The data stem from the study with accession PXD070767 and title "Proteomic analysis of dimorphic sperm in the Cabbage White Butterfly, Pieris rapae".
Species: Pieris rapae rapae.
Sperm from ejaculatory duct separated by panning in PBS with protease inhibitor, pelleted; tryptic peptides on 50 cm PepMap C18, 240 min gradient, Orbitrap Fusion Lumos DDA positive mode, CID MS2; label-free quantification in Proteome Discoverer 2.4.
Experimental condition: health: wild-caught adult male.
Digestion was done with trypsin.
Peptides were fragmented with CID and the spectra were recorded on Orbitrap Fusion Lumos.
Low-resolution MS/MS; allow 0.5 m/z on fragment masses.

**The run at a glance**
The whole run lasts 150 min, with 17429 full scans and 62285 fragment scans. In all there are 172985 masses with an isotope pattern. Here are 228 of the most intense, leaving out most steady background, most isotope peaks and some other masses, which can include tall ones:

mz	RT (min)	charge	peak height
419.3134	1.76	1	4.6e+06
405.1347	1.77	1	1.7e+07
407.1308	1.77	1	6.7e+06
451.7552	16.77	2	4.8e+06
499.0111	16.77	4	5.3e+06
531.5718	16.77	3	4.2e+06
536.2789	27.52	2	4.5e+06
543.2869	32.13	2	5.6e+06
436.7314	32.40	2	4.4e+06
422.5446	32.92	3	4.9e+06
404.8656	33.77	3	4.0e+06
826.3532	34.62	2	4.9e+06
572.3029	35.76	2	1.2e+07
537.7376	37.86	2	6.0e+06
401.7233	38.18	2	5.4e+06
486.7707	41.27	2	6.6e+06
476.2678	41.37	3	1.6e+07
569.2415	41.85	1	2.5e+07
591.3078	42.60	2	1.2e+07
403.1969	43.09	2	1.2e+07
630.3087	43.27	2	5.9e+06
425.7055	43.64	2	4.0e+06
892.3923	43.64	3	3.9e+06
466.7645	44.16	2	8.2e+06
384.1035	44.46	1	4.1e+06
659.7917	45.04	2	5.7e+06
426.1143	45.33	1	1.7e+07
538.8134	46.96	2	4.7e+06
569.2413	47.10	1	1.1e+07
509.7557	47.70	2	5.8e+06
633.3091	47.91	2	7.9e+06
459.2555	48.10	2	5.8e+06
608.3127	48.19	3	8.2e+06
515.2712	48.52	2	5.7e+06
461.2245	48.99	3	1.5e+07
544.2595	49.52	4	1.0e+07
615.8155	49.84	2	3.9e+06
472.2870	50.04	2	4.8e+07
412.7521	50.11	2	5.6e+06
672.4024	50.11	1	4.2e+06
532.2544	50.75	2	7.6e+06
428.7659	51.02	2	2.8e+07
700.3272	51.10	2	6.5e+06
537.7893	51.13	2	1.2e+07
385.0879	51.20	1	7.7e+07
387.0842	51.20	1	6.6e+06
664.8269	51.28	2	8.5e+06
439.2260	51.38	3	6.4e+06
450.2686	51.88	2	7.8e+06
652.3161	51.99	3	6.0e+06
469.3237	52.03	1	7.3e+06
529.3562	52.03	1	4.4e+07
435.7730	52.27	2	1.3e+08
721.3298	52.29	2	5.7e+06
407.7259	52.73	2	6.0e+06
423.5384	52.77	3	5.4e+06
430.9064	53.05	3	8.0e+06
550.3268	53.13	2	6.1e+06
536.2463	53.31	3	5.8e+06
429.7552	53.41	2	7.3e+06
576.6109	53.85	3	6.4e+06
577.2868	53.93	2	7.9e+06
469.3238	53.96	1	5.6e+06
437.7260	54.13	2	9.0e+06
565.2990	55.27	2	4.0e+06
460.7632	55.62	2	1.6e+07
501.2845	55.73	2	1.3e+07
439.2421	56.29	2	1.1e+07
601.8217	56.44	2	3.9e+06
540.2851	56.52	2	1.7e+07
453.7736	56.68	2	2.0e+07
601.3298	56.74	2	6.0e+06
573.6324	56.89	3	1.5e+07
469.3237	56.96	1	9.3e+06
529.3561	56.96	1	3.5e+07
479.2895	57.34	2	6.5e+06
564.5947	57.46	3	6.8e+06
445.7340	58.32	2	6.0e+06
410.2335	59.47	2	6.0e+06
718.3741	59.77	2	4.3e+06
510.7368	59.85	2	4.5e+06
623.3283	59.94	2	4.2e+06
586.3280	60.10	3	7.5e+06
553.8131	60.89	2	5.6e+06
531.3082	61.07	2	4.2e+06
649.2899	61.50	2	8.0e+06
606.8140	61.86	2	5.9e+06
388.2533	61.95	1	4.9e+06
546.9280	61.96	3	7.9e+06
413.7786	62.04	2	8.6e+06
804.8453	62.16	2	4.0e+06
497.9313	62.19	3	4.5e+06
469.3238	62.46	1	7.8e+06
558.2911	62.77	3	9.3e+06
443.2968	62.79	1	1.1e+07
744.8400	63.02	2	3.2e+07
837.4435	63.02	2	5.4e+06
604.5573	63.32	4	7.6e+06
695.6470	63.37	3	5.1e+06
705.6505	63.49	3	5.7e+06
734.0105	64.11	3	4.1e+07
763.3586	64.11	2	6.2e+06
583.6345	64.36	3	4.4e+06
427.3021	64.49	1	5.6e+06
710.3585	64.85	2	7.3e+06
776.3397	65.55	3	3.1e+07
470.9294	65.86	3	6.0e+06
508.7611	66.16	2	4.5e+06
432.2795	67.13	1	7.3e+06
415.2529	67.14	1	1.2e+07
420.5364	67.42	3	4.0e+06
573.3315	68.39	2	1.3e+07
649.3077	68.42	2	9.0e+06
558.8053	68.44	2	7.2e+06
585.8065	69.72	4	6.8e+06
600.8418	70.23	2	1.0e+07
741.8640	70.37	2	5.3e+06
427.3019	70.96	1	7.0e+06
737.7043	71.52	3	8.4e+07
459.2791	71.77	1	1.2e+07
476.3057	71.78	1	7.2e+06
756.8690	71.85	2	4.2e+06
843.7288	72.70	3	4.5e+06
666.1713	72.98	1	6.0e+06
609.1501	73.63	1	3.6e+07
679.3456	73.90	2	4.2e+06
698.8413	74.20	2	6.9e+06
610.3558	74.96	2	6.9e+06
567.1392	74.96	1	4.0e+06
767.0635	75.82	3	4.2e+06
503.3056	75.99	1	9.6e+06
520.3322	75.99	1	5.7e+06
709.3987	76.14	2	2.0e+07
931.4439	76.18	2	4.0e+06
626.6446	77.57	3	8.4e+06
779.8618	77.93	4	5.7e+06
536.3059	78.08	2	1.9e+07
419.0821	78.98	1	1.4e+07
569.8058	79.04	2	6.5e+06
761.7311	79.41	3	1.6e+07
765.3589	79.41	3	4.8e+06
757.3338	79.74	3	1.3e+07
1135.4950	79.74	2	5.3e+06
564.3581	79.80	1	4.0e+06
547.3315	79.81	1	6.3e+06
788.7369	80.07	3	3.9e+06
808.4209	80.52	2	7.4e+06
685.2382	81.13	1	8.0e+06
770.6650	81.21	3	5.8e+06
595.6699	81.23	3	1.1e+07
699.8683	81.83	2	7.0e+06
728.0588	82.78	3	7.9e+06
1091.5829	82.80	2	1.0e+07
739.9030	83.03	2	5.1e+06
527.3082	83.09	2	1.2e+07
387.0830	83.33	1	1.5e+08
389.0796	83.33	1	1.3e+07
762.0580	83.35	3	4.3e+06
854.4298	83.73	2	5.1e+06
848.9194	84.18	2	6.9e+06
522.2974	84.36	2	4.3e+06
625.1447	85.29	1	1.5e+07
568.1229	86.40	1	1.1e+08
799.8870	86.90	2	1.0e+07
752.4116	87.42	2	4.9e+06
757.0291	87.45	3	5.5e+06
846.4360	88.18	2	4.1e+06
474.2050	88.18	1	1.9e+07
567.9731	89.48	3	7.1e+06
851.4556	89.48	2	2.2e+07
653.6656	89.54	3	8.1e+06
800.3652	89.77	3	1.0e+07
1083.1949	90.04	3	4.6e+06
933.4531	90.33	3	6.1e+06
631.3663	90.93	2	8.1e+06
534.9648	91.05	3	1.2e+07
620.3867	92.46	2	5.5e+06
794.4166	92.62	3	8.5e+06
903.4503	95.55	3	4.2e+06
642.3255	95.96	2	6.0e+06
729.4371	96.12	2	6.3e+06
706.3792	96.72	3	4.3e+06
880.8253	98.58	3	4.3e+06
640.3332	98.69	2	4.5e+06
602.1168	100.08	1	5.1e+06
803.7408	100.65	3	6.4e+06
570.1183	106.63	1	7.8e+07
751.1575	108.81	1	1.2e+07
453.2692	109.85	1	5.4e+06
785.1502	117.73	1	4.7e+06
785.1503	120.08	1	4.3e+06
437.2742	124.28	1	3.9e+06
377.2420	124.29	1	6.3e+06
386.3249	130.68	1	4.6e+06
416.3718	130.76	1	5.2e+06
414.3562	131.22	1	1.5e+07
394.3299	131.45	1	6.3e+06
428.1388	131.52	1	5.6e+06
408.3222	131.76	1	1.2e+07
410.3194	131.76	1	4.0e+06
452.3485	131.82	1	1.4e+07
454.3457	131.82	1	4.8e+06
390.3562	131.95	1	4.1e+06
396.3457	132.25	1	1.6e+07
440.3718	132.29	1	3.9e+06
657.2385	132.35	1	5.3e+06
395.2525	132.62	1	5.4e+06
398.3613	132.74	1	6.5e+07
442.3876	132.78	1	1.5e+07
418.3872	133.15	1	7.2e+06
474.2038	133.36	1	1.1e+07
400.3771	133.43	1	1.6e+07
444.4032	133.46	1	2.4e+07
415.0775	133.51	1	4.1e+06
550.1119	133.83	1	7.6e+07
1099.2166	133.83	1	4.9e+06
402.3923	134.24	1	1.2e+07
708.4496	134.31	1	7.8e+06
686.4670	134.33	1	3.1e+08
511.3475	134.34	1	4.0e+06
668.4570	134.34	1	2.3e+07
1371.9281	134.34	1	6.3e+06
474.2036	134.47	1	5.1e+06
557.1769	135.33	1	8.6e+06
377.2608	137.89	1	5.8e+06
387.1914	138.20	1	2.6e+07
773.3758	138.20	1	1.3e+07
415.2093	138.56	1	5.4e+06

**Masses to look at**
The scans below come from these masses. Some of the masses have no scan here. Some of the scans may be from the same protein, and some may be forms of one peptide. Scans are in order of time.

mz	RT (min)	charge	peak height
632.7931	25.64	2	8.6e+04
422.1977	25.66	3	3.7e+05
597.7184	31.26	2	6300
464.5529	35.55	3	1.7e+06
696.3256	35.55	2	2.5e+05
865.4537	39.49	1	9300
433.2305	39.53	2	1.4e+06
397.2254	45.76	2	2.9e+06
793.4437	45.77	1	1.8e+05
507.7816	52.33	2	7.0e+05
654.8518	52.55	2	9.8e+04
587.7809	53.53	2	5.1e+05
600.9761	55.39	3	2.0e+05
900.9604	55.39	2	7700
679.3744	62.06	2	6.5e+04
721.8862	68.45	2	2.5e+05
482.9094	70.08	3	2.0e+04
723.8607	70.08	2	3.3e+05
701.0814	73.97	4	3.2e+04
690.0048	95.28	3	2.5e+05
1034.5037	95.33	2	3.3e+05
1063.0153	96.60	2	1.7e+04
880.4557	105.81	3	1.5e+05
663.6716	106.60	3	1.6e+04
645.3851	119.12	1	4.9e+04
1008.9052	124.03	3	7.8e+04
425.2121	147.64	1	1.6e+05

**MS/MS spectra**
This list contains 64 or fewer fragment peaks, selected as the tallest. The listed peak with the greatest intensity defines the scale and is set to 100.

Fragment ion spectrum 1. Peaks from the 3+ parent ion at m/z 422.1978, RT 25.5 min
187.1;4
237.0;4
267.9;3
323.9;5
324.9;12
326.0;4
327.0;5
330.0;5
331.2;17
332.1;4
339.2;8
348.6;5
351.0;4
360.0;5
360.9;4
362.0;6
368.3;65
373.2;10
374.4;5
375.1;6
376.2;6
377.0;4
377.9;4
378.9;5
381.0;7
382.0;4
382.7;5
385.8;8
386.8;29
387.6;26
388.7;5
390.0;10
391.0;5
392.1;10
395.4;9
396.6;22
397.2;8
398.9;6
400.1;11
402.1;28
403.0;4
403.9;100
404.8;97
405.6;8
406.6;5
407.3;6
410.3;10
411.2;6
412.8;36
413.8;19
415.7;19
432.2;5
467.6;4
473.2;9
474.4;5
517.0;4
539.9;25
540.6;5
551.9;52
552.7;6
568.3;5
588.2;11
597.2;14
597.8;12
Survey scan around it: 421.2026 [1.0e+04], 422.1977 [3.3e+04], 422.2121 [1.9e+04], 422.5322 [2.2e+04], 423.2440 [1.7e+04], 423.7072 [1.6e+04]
Top hit: ADKSDC[Carbamidomethyl]DAALAK
Confidence: 99%
Also possible: none
Source protein: Uncharacterized protein (PMACD_LOCUS16041, A0A821Y7D6, Pieris macdunnoughi)
Peak annotations: y3 331.2; y5 473.2; y6 588.2; y10++ 539.9; y11++ 597.2; b2 187.1; b6++ 339.2; b7++ 396.6; b4 or y4 402.1

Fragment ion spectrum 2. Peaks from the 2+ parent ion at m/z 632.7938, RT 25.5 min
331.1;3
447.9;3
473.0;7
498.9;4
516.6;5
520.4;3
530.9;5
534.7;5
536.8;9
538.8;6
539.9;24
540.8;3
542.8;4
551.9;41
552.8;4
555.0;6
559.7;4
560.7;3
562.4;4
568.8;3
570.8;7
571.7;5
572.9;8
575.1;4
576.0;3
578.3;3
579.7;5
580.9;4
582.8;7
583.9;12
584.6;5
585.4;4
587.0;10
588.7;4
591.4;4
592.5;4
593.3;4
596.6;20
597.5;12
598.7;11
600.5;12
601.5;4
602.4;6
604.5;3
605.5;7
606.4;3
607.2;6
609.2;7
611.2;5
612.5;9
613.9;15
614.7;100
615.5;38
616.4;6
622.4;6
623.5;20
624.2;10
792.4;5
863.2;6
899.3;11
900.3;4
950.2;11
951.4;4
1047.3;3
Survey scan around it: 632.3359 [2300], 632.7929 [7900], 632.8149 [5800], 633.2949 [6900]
Top hit: ADKSDC[Carbamidomethyl]DAALAK
Confidence: 99%
Also possible: none
Source protein: Uncharacterized protein (PMACD_LOCUS16041, A0A821Y7D6, Pieris macdunnoughi)
Peak annotations: y3 331.1; y9 950.2; y10++ 539.9; b7 792.4; b10 1047.3; y9 13C 951.4

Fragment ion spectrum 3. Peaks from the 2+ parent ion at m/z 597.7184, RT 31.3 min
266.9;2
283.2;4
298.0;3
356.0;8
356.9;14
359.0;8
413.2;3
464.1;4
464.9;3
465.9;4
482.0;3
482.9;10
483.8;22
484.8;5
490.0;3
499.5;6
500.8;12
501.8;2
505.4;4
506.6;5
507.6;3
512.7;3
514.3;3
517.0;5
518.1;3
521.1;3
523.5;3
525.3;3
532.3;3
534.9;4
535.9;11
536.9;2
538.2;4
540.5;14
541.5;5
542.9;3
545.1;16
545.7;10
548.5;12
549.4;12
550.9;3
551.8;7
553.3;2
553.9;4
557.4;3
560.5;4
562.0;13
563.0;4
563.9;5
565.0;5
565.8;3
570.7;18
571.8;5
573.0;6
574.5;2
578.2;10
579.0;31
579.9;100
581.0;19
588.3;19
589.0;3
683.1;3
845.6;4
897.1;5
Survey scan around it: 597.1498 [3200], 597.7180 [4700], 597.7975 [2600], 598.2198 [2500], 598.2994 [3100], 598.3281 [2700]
Top hit: no confident match

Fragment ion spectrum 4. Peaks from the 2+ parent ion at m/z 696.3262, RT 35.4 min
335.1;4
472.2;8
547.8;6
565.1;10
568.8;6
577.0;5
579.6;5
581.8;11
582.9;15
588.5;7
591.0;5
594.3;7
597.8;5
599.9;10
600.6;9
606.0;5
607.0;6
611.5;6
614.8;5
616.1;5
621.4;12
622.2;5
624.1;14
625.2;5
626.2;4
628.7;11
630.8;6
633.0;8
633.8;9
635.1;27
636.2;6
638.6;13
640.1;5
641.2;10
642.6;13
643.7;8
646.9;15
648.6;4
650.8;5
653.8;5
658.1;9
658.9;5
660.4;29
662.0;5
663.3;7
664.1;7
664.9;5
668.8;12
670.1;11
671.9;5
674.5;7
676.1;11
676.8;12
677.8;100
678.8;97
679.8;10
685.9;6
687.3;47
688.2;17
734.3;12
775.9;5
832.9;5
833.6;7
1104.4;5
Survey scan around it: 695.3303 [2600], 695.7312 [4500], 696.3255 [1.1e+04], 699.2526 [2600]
Top hit: TNTNNLVYHC[Carbamidomethyl]R
Confidence: 98%
Also possible: none
Source protein: Uncharacterized protein (PMACD_LOCUS16041, A0A821Y7D6, Pieris macdunnoughi)
Peak annotations: y2 335.1; y3 472.2; y4 635.1; y5 734.3; b6 658.1; b6-H2O 640.1; b6-NH3 641.2; precursor-H2O++ 687.3; y4 13C 636.2; b6 13C 658.9

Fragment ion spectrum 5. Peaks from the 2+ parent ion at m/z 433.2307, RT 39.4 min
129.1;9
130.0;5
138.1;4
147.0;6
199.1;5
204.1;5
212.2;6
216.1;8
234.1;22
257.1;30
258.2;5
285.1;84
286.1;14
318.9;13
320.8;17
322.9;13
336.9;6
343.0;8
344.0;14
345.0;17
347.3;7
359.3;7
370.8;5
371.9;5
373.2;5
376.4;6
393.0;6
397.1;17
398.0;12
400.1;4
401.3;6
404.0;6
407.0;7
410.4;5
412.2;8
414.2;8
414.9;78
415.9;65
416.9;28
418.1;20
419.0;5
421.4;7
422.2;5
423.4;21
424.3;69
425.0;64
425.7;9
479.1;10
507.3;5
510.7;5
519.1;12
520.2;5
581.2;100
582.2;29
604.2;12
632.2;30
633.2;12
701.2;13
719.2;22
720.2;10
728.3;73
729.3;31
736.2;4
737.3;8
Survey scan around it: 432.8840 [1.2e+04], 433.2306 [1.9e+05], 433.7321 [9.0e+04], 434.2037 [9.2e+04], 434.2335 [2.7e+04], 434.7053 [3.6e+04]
Top hit: HFYALSK
Confidence: 99%
Also possible: none
Source protein: Uncharacterized protein (PMACD_LOCUS16041, A0A821Y7D6, Pieris macdunnoughi)
Peak annotations: y1 147.0; y2 234.1; y3 347.3; y5 581.2; y6 728.3; b2 285.1; b4 519.1; b5 632.2; b6 719.2; y1-H2O 129.1; y2-H2O 216.1; y4-H2O 400.1; b6-H2O 701.2; a2 257.1; a5 604.2; precursor-H2O++ 424.3; b4 13C 520.2; y5 13C 582.2; b5 13C 633.2; b6 13C 720.2; y6 13C 729.3

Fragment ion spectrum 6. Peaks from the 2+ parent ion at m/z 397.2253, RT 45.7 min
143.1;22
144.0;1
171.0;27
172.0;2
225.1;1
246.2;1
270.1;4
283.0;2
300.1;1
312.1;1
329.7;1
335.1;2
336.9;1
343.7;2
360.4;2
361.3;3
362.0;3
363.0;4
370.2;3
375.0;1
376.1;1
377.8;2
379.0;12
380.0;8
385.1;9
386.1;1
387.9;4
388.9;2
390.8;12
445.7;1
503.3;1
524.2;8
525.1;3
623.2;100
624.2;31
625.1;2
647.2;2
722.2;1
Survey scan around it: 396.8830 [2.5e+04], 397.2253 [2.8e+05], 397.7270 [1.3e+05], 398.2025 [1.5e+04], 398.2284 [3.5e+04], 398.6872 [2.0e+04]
Top hit: AVVDYVK
Confidence: 90%
Also possible: none
Source protein: Uncharacterized protein (PMACD_LOCUS16041, A0A821Y7D6, Pieris macdunnoughi)
Peak annotations: y4 524.2; y5 623.2; b2 171.0; b3 270.1; b4 385.1; a2 143.1; b4 13C 386.1; y4 13C 525.1; y5 13C 624.2

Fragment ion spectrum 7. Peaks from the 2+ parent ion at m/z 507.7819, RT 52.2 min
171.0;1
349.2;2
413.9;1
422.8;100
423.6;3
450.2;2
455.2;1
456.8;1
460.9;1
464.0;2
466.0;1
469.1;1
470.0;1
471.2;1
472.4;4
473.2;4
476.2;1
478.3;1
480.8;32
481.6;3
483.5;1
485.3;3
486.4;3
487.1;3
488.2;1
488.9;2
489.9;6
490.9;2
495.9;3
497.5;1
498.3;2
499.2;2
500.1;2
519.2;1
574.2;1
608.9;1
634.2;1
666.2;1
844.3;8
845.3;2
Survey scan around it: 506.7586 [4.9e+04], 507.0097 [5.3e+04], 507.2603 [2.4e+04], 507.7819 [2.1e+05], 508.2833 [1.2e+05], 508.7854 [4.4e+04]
Top hit: VAPIDGLSSR
Confidence: 90%
Also possible: none
Source protein: Peptidase S1 domain-containing protein (PIBRA_LOCUS1333, A0A9P0STV4, Pieris brassicae)
Peak annotations: y8 844.3; y8++ 422.8; y8 13C 845.3

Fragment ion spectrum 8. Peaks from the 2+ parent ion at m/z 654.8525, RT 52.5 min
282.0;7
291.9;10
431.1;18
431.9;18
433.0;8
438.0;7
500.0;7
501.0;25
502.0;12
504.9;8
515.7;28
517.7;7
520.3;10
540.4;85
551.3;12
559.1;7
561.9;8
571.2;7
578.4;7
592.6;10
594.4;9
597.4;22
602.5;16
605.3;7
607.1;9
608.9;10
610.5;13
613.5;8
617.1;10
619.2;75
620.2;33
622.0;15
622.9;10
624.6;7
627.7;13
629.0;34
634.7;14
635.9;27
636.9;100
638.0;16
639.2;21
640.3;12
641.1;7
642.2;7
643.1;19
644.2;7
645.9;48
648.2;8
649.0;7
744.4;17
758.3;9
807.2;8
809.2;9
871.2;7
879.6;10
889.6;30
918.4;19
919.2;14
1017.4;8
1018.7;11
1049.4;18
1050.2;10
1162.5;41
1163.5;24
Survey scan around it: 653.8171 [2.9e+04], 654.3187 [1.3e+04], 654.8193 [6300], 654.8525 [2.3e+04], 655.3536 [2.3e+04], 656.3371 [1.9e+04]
Top hit: YQVLREEMIK
Confidence: 70%
Also possible: another sequence or form, probability 30%
Source protein: Uncharacterized protein (PMACD_LOCUS16041, A0A821Y7D6, Pieris macdunnoughi), if the peptide is right
Peak annotations: y4 520.3; y8 1017.4; b2 291.9; b8 1049.4; b9 1162.5; b5-H2O 642.2; y7 or b7 918.4; precursor-H2O++ 645.9; b8 13C 1050.2; b9 13C 1163.5

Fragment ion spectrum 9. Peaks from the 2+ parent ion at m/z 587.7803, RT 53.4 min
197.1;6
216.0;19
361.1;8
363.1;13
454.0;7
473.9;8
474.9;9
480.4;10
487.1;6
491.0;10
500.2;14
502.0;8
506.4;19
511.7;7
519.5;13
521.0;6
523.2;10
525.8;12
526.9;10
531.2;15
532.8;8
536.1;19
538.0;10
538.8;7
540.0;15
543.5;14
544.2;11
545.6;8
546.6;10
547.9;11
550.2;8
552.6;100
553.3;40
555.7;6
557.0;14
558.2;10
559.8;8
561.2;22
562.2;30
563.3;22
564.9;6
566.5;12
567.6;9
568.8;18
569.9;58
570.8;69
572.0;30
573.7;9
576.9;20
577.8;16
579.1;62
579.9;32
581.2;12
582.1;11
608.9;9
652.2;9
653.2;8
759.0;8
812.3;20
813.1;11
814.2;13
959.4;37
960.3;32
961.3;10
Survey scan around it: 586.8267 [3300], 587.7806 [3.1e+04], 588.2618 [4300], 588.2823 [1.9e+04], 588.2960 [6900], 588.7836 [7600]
Top hit: TNFC[Carbamidomethyl]AGYITK
Confidence: 95%
Also possible: none
Source protein: Peptidase S1 domain-containing protein (PIBRA_LOCUS1333, A0A9P0STV4, Pieris brassicae)
Peak annotations: y3 361.1; y5 581.2; y6 652.2; y7 812.3; y8 959.4; y8++ 480.4; b2 216.0; b3 363.1; b4 523.2; b7 814.2; precursor-H2O++ 579.1; y7 13C 813.1

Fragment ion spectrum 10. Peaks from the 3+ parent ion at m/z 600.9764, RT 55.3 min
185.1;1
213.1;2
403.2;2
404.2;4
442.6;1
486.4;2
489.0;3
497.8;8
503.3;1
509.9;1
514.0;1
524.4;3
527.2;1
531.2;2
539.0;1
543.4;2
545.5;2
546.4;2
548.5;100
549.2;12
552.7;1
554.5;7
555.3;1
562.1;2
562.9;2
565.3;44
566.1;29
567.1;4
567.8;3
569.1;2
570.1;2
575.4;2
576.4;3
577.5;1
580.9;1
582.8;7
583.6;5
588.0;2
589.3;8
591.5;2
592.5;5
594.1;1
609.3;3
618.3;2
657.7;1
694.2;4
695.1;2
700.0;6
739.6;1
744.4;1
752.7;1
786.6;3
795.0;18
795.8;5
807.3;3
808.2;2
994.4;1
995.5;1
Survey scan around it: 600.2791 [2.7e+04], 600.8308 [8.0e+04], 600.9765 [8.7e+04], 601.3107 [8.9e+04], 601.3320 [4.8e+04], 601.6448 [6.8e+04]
Top hit: VLTAAHC[Carbamidomethyl]LQLQYNNR
Confidence: 99%
Also possible: none
Source protein: Peptidase S1 domain-containing protein (PIBRA_LOCUS1333, A0A9P0STV4, Pieris brassicae)
Peak annotations: y3 403.2; y5 694.2; y6 807.3; y6++ 404.2; y13++ 795.0; b2 213.1; b9++ 497.8; b10++ 554.5; b6-H2O 575.4; a6 565.3; y5 13C 695.1; y6 13C 808.2

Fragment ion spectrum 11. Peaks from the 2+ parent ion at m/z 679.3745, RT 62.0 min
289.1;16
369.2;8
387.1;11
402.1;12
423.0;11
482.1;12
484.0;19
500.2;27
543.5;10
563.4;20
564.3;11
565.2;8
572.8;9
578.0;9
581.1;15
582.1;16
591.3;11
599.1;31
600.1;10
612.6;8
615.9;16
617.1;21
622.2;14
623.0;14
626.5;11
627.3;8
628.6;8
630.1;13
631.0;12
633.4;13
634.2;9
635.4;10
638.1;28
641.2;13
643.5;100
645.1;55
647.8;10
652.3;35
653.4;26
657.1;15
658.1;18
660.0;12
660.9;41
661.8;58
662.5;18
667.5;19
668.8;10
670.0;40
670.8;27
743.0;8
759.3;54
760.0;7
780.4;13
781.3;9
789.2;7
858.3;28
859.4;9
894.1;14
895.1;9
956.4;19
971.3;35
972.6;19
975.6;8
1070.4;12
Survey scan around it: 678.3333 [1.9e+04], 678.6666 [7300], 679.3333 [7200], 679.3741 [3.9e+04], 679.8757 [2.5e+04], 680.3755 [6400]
Top hit: SSLVLVNNEINR
Confidence: 99%
Also possible: none
Source protein: Uncharacterized protein (PMACD_LOCUS3255, A0A821P6G8, Pieris macdunnoughi)
Peak annotations: y2 289.1; y3 402.1; y5 645.1; y6 759.3; y7 858.3; y8 971.3; y9 1070.4; b4 387.1; b5 500.2; b9 956.4; b4-H2O 369.2; b5-H2O 482.1; precursor-H2O++ 670.0; y7 13C 859.4

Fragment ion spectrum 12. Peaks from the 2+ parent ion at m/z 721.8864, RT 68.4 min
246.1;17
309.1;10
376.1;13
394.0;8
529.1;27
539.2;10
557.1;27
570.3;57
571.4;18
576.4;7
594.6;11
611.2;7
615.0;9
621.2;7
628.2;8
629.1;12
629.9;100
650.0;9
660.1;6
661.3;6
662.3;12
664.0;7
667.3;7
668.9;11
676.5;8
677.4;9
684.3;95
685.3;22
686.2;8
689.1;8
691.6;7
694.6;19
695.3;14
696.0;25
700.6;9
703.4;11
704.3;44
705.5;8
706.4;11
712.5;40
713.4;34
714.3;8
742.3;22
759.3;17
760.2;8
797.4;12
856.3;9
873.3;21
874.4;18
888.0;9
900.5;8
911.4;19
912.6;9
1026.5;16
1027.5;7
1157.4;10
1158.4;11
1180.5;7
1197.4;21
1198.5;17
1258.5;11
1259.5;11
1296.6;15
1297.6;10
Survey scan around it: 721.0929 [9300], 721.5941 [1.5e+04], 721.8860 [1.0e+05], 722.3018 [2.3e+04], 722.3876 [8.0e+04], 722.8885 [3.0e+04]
Top hit: AITMDNINPNIVK
Confidence: 99%
Also possible: none
Source protein: alanine transaminase (PMACD_LOCUS13548, A0A821WRV3, Pieris macdunnoughi)
Peak annotations: y2 246.1; y5 570.3; y6 684.3; y7 797.4; y8 911.4; y9 1026.5; y10 1157.4; y11 1258.5; y11++ 629.9; b7 759.3; b8 873.3; b11 1197.4; b12 1296.6; y6-NH3 667.3; b6-H2O 628.2; b6-NH3 629.1; b7-NH3 742.3; b8-NH3 856.3; b11-NH3 1180.5; precursor-H2O++ 712.5; y5 13C 571.4; y6 13C 685.3; b7 13C 760.2; y9 13C 1027.5; b11 13C 1198.5; y11 13C 1259.5; b12 13C 1297.6

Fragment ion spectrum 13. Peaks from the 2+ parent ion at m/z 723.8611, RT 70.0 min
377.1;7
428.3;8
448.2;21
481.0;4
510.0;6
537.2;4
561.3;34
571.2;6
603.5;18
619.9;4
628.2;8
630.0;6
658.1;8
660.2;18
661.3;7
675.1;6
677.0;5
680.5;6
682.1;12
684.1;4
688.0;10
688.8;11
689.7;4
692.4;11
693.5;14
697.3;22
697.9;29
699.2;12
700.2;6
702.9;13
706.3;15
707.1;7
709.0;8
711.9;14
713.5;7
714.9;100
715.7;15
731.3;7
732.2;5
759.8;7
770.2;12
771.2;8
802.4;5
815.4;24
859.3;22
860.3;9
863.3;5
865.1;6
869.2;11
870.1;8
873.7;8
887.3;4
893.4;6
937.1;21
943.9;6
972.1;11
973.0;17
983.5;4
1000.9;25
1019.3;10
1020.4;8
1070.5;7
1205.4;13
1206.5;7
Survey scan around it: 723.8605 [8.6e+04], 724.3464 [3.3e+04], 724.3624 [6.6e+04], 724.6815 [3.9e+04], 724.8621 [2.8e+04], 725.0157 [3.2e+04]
Top hit: QLWC[Carbamidomethyl]GAAVIASDR
Confidence: 99%
Also possible: none
Source protein: a variant or close relative of Peptidase S1 domain-containing protein (PIBRA_LOCUS1333, A0A9P0STV4, Pieris brassicae)
Peak annotations: y3 377.1; y4 448.2; y5 561.3; y6 660.2; y7 731.3; y8 802.4; y9 859.3; y10 1019.3; y11 1205.4; y11++ 603.5; b10 1070.5; b4-NH3 571.2; b5-NH3 628.2; b6-NH3 699.2; b7-NH3 770.2; b8-NH3 869.2; precursor-H2O++ 714.9; y6 13C 661.3; b6-NH3 13C 700.2; y9 13C 860.3; b8-NH3 13C 870.1; y10 13C 1020.4; y11 13C 1206.5

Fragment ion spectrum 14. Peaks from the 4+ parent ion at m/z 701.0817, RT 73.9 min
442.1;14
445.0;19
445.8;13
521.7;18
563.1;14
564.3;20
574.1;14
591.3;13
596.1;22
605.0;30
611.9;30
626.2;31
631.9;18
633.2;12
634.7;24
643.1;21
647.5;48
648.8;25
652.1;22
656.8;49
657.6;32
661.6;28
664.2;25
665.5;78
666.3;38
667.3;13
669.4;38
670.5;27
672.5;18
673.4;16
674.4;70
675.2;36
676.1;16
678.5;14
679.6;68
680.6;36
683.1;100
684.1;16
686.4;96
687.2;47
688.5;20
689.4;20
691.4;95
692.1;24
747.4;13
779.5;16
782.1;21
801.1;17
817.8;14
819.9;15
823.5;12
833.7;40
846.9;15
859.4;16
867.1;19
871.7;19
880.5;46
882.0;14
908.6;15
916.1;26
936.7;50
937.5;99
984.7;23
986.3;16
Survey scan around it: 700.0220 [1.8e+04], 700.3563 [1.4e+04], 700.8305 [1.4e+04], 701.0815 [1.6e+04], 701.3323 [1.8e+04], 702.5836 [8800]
Top hit: DWVGHGVNGMANYKDDAHFPFPAVR selected as M+1
Confidence: 60%
Also possible: another sequence or form, probability 40%
Source protein: Peptidase S1 domain-containing protein (PIBRA_LOCUS1333, A0A9P0STV4, Pieris brassicae), if the peptide is right
Peak annotations: y4 442.1; y6 686.4; b16++ 880.5; b17++ 916.1; b18++ 984.7; b18+++ 656.8; y13++ or y21+++ 782.1; y7 or y23+++ 833.7; y6 13C 687.2

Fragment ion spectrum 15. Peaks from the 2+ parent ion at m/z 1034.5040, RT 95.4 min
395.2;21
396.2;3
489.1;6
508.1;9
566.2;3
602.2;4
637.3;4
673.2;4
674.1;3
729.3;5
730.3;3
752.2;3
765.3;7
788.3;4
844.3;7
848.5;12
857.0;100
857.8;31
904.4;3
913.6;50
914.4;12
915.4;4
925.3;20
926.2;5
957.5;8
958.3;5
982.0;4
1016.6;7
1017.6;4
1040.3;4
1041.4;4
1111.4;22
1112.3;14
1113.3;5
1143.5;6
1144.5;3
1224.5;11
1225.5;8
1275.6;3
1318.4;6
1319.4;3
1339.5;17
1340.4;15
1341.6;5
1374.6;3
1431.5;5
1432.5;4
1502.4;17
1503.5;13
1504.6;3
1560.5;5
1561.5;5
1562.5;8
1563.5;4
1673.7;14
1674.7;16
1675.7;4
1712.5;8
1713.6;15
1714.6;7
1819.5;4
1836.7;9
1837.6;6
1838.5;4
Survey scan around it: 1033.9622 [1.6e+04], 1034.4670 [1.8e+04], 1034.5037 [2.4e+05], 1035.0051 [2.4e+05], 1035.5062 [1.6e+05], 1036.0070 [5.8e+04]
Top hit: LELPIYDLADC[Carbamidomethyl]QEIYGR
Confidence: 99%
Also possible: none
Source protein: Peptidase S1 domain-containing protein (PIBRA_LOCUS1333, A0A9P0STV4, Pieris brassicae)
Peak annotations: y3 395.2; y4 508.1; y5 637.3; y6 765.3; y7 925.3; y8 1040.3; y9 1111.4; y10 1224.5; y11 1339.5; y12 1502.4; y14 1712.5; y14++ 857.0; y15++ 913.6; b5 566.2; b6 729.3; b7 844.3; b8 957.5; b10 1143.5; b12 1431.5; b13 1560.5; b14 1673.7; b15 1836.7; y3 13C 396.2; b6 13C 730.3; y7 13C 926.2; y9 13C 1112.3; b10 13C 1144.5; y10 13C 1225.5; y11 13C 1340.4; b12 13C 1432.5; y12 13C 1503.5; b13 13C 1561.5; b14 13C 1674.7; b15 13C 1837.6

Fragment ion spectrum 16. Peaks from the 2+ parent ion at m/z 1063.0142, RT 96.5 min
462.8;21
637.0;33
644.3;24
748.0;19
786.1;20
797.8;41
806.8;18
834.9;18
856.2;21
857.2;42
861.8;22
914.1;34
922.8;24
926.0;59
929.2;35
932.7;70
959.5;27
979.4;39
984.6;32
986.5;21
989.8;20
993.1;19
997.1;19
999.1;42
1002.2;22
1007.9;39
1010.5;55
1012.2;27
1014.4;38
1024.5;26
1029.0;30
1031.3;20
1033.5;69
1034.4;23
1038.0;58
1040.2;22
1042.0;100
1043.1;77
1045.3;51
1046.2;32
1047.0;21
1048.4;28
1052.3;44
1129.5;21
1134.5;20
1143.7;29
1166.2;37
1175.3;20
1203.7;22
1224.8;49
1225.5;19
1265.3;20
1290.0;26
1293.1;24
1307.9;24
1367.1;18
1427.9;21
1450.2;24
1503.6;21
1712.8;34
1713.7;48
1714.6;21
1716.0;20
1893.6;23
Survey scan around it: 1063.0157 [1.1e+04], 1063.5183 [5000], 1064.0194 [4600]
Top hit: [Carbamidomethyl]-LELPIYDLADC[Carbamidomethyl]QEIYGR
Confidence: 40%
Also possible: another sequence or form, probability 60%
Source protein: Peptidase S1 domain-containing protein (PIBRA_LOCUS1333, A0A9P0STV4, Pieris brassicae), if the peptide is right
Peak annotations: y5 637.0; y8 1040.2; y10 1224.8; y14 1712.8; y14++ 857.2; b6 786.1; b8 1014.4; a8 986.5

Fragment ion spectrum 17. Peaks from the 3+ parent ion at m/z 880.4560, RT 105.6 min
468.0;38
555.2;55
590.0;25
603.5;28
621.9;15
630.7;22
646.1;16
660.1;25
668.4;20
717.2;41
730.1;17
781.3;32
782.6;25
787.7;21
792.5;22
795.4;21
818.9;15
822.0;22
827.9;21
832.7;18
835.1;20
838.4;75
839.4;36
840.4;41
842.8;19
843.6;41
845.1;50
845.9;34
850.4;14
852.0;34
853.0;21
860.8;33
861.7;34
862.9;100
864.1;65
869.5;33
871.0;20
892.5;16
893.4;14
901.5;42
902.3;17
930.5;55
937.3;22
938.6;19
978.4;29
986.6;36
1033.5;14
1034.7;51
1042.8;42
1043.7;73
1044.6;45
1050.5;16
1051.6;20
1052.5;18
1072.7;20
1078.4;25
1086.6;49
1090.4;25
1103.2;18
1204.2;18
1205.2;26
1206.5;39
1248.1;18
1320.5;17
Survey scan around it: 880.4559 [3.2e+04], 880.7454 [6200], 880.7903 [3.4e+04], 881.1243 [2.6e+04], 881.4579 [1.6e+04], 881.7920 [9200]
Top hit: NVC[Carbamidomethyl]NHDAGGPAILNGVLVGILSFSSK
Confidence: 90%
Also possible: none
Source protein: Peptidase S1 domain-containing protein (PIBRA_LOCUS1333, A0A9P0STV4, Pieris brassicae)
Peak annotations: y4 468.0; y5 555.2; y6 668.4; y7 781.3; y8 838.4; y9 937.3; y10 1050.5; y13 1320.5; b13++ 660.1; b16++ 795.4; b17++ 852.0; b18++ 901.5; b19++ 930.5; b20++ 986.6; b21++ 1042.8; b22++ 1086.6; y10-NH3 1033.5; b18-H2O++ 892.5; b14++ or y14++ 717.2; b12 or y12 1206.5; y8 13C 839.4

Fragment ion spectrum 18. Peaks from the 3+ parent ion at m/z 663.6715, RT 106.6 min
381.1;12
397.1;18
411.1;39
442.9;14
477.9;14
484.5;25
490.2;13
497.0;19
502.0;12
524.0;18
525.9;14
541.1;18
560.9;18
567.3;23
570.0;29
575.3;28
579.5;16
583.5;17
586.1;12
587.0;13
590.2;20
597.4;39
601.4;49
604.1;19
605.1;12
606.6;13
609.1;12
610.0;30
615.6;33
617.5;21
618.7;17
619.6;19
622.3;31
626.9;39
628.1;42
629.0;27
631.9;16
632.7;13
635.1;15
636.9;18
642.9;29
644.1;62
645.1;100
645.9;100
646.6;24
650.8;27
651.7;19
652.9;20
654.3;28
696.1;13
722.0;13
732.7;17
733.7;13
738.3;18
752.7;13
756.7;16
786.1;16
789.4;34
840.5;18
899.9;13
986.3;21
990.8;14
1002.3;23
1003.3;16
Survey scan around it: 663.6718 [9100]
Top hit: NGPVEAAFTVYSDLLTYK selected as M+1
Confidence: 50%
Also possible: another sequence or form, probability 50%
Source protein: Peptidase C1A papain C-terminal domain-containing protein (PIBRA_LOCUS826, A0A9P0SRZ8, Pieris brassicae), if the peptide is right
Peak annotations: y3 411.1; y8 1002.3; y10++ 601.4; b5 497.0; b8 786.1; b10 986.3; b11++ 575.3; b12++ 618.7; b14++ 732.7; b15++ 789.4; y8 13C 1003.3

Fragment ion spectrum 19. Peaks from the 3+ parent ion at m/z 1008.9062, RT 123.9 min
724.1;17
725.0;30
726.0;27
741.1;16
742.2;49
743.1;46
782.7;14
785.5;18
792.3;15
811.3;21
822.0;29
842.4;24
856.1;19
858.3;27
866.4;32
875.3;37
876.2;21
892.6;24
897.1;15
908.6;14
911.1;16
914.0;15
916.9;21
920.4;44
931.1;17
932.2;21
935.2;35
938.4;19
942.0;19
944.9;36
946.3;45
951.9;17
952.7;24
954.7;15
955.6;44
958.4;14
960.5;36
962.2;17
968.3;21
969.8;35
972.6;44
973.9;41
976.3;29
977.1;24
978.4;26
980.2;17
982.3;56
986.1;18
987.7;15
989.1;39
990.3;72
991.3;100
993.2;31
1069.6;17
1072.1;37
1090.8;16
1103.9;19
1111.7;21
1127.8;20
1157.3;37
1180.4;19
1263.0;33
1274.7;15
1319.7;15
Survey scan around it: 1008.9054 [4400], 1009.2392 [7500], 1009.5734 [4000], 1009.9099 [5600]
Top hit: IVPTDSVITFLGWGSVLGIGGLGGQVLLQK
Confidence: 90%
Also possible: none
Source protein: a variant or close relative of Peptidase S1 domain-containing protein (PIBRA_LOCUS1333, A0A9P0STV4, Pieris brassicae)
Peak annotations: y7 785.5; y8 842.4; y9 955.6; y11 1069.6; y19++ 920.4; y23++ 1157.3; b26++ 1263.0; b9-H2O 908.6

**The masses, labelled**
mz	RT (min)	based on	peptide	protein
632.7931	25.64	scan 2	ADKSDC[Carbamidomethyl]DAALAK	Uncharacterized protein (A0A821Y7D6)
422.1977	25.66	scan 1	ADKSDC[Carbamidomethyl]DAALAK	Uncharacterized protein (A0A821Y7D6)
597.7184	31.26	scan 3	unassigned	-
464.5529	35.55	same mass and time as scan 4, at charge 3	TNTNNLVYHC[Carbamidomethyl]R	Uncharacterized protein (A0A821Y7D6)
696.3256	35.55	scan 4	TNTNNLVYHC[Carbamidomethyl]R	Uncharacterized protein (A0A821Y7D6)
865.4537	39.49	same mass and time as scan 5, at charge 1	HFYALSK	Uncharacterized protein (A0A821Y7D6)
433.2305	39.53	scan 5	HFYALSK	Uncharacterized protein (A0A821Y7D6)
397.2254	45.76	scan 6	AVVDYVK	Uncharacterized protein (A0A821Y7D6)
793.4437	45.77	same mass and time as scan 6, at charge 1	AVVDYVK	Uncharacterized protein (A0A821Y7D6)
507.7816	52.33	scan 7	VAPIDGLSSR	Peptidase S1 domain-containing protein (A0A9P0STV4)
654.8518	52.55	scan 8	YQVLREEMIK (uncertain)	Uncharacterized protein (A0A821Y7D6), if the peptide is right
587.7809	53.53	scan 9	TNFC[Carbamidomethyl]AGYITK	Peptidase S1 domain-containing protein (A0A9P0STV4)
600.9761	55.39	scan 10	VLTAAHC[Carbamidomethyl]LQLQYNNR	Peptidase S1 domain-containing protein (A0A9P0STV4)
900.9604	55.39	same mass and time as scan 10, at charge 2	VLTAAHC[Carbamidomethyl]LQLQYNNR	Peptidase S1 domain-containing protein (A0A9P0STV4)
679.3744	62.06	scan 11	SSLVLVNNEINR	Uncharacterized protein (A0A821P6G8)
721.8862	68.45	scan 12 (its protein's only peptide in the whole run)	AITMDNINPNIVK	alanine transaminase (A0A821WRV3) (rests on one peptide)
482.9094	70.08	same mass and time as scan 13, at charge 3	QLWC[Carbamidomethyl]GAAVIASDR	a variant or close relative of Peptidase S1 domain-containing protein (A0A9P0STV4)
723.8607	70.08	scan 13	QLWC[Carbamidomethyl]GAAVIASDR	a variant or close relative of Peptidase S1 domain-containing protein (A0A9P0STV4)
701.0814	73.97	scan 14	DWVGHGVNGMANYKDDAHFPFPAVR selected as M+1 (uncertain)	Peptidase S1 domain-containing protein (A0A9P0STV4), if the peptide is right
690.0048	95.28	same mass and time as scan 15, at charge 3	LELPIYDLADC[Carbamidomethyl]QEIYGR	Peptidase S1 domain-containing protein (A0A9P0STV4)
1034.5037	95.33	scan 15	LELPIYDLADC[Carbamidomethyl]QEIYGR	Peptidase S1 domain-containing protein (A0A9P0STV4)
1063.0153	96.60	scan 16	[Carbamidomethyl]-LELPIYDLADC[Carbamidomethyl]QEIYGR (only a guess)	Peptidase S1 domain-containing protein (A0A9P0STV4), if the peptide is right
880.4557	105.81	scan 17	NVC[Carbamidomethyl]NHDAGGPAILNGVLVGILSFSSK	Peptidase S1 domain-containing protein (A0A9P0STV4)
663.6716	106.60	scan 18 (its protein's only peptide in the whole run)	NGPVEAAFTVYSDLLTYK selected as M+1 (uncertain)	Peptidase C1A papain C-terminal domain-containing protein (A0A9P0SRZ8), if the peptide is right (rests on one peptide)
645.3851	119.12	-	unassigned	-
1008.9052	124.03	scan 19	IVPTDSVITFLGWGSVLGIGGLGGQVLLQK	a variant or close relative of Peptidase S1 domain-containing protein (A0A9P0STV4)
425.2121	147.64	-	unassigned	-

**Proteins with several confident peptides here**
- Scans 1, 2, 4, 5 and 6: 4 peptides of Uncharacterized protein (PMACD_LOCUS16041, A0A821Y7D6, Pieris macdunnoughi). These scans cover residues 53-75 and 83-96 of its 158 residues. Scan 8 may belong here too.
- Scans 7, 9, 10, 13, 15, 17 and 19: 7 peptides of Peptidase S1 domain-containing protein (PIBRA_LOCUS1333, A0A9P0STV4, Pieris brassicae) or of its close relatives. Scans 14 and 16 may belong here too.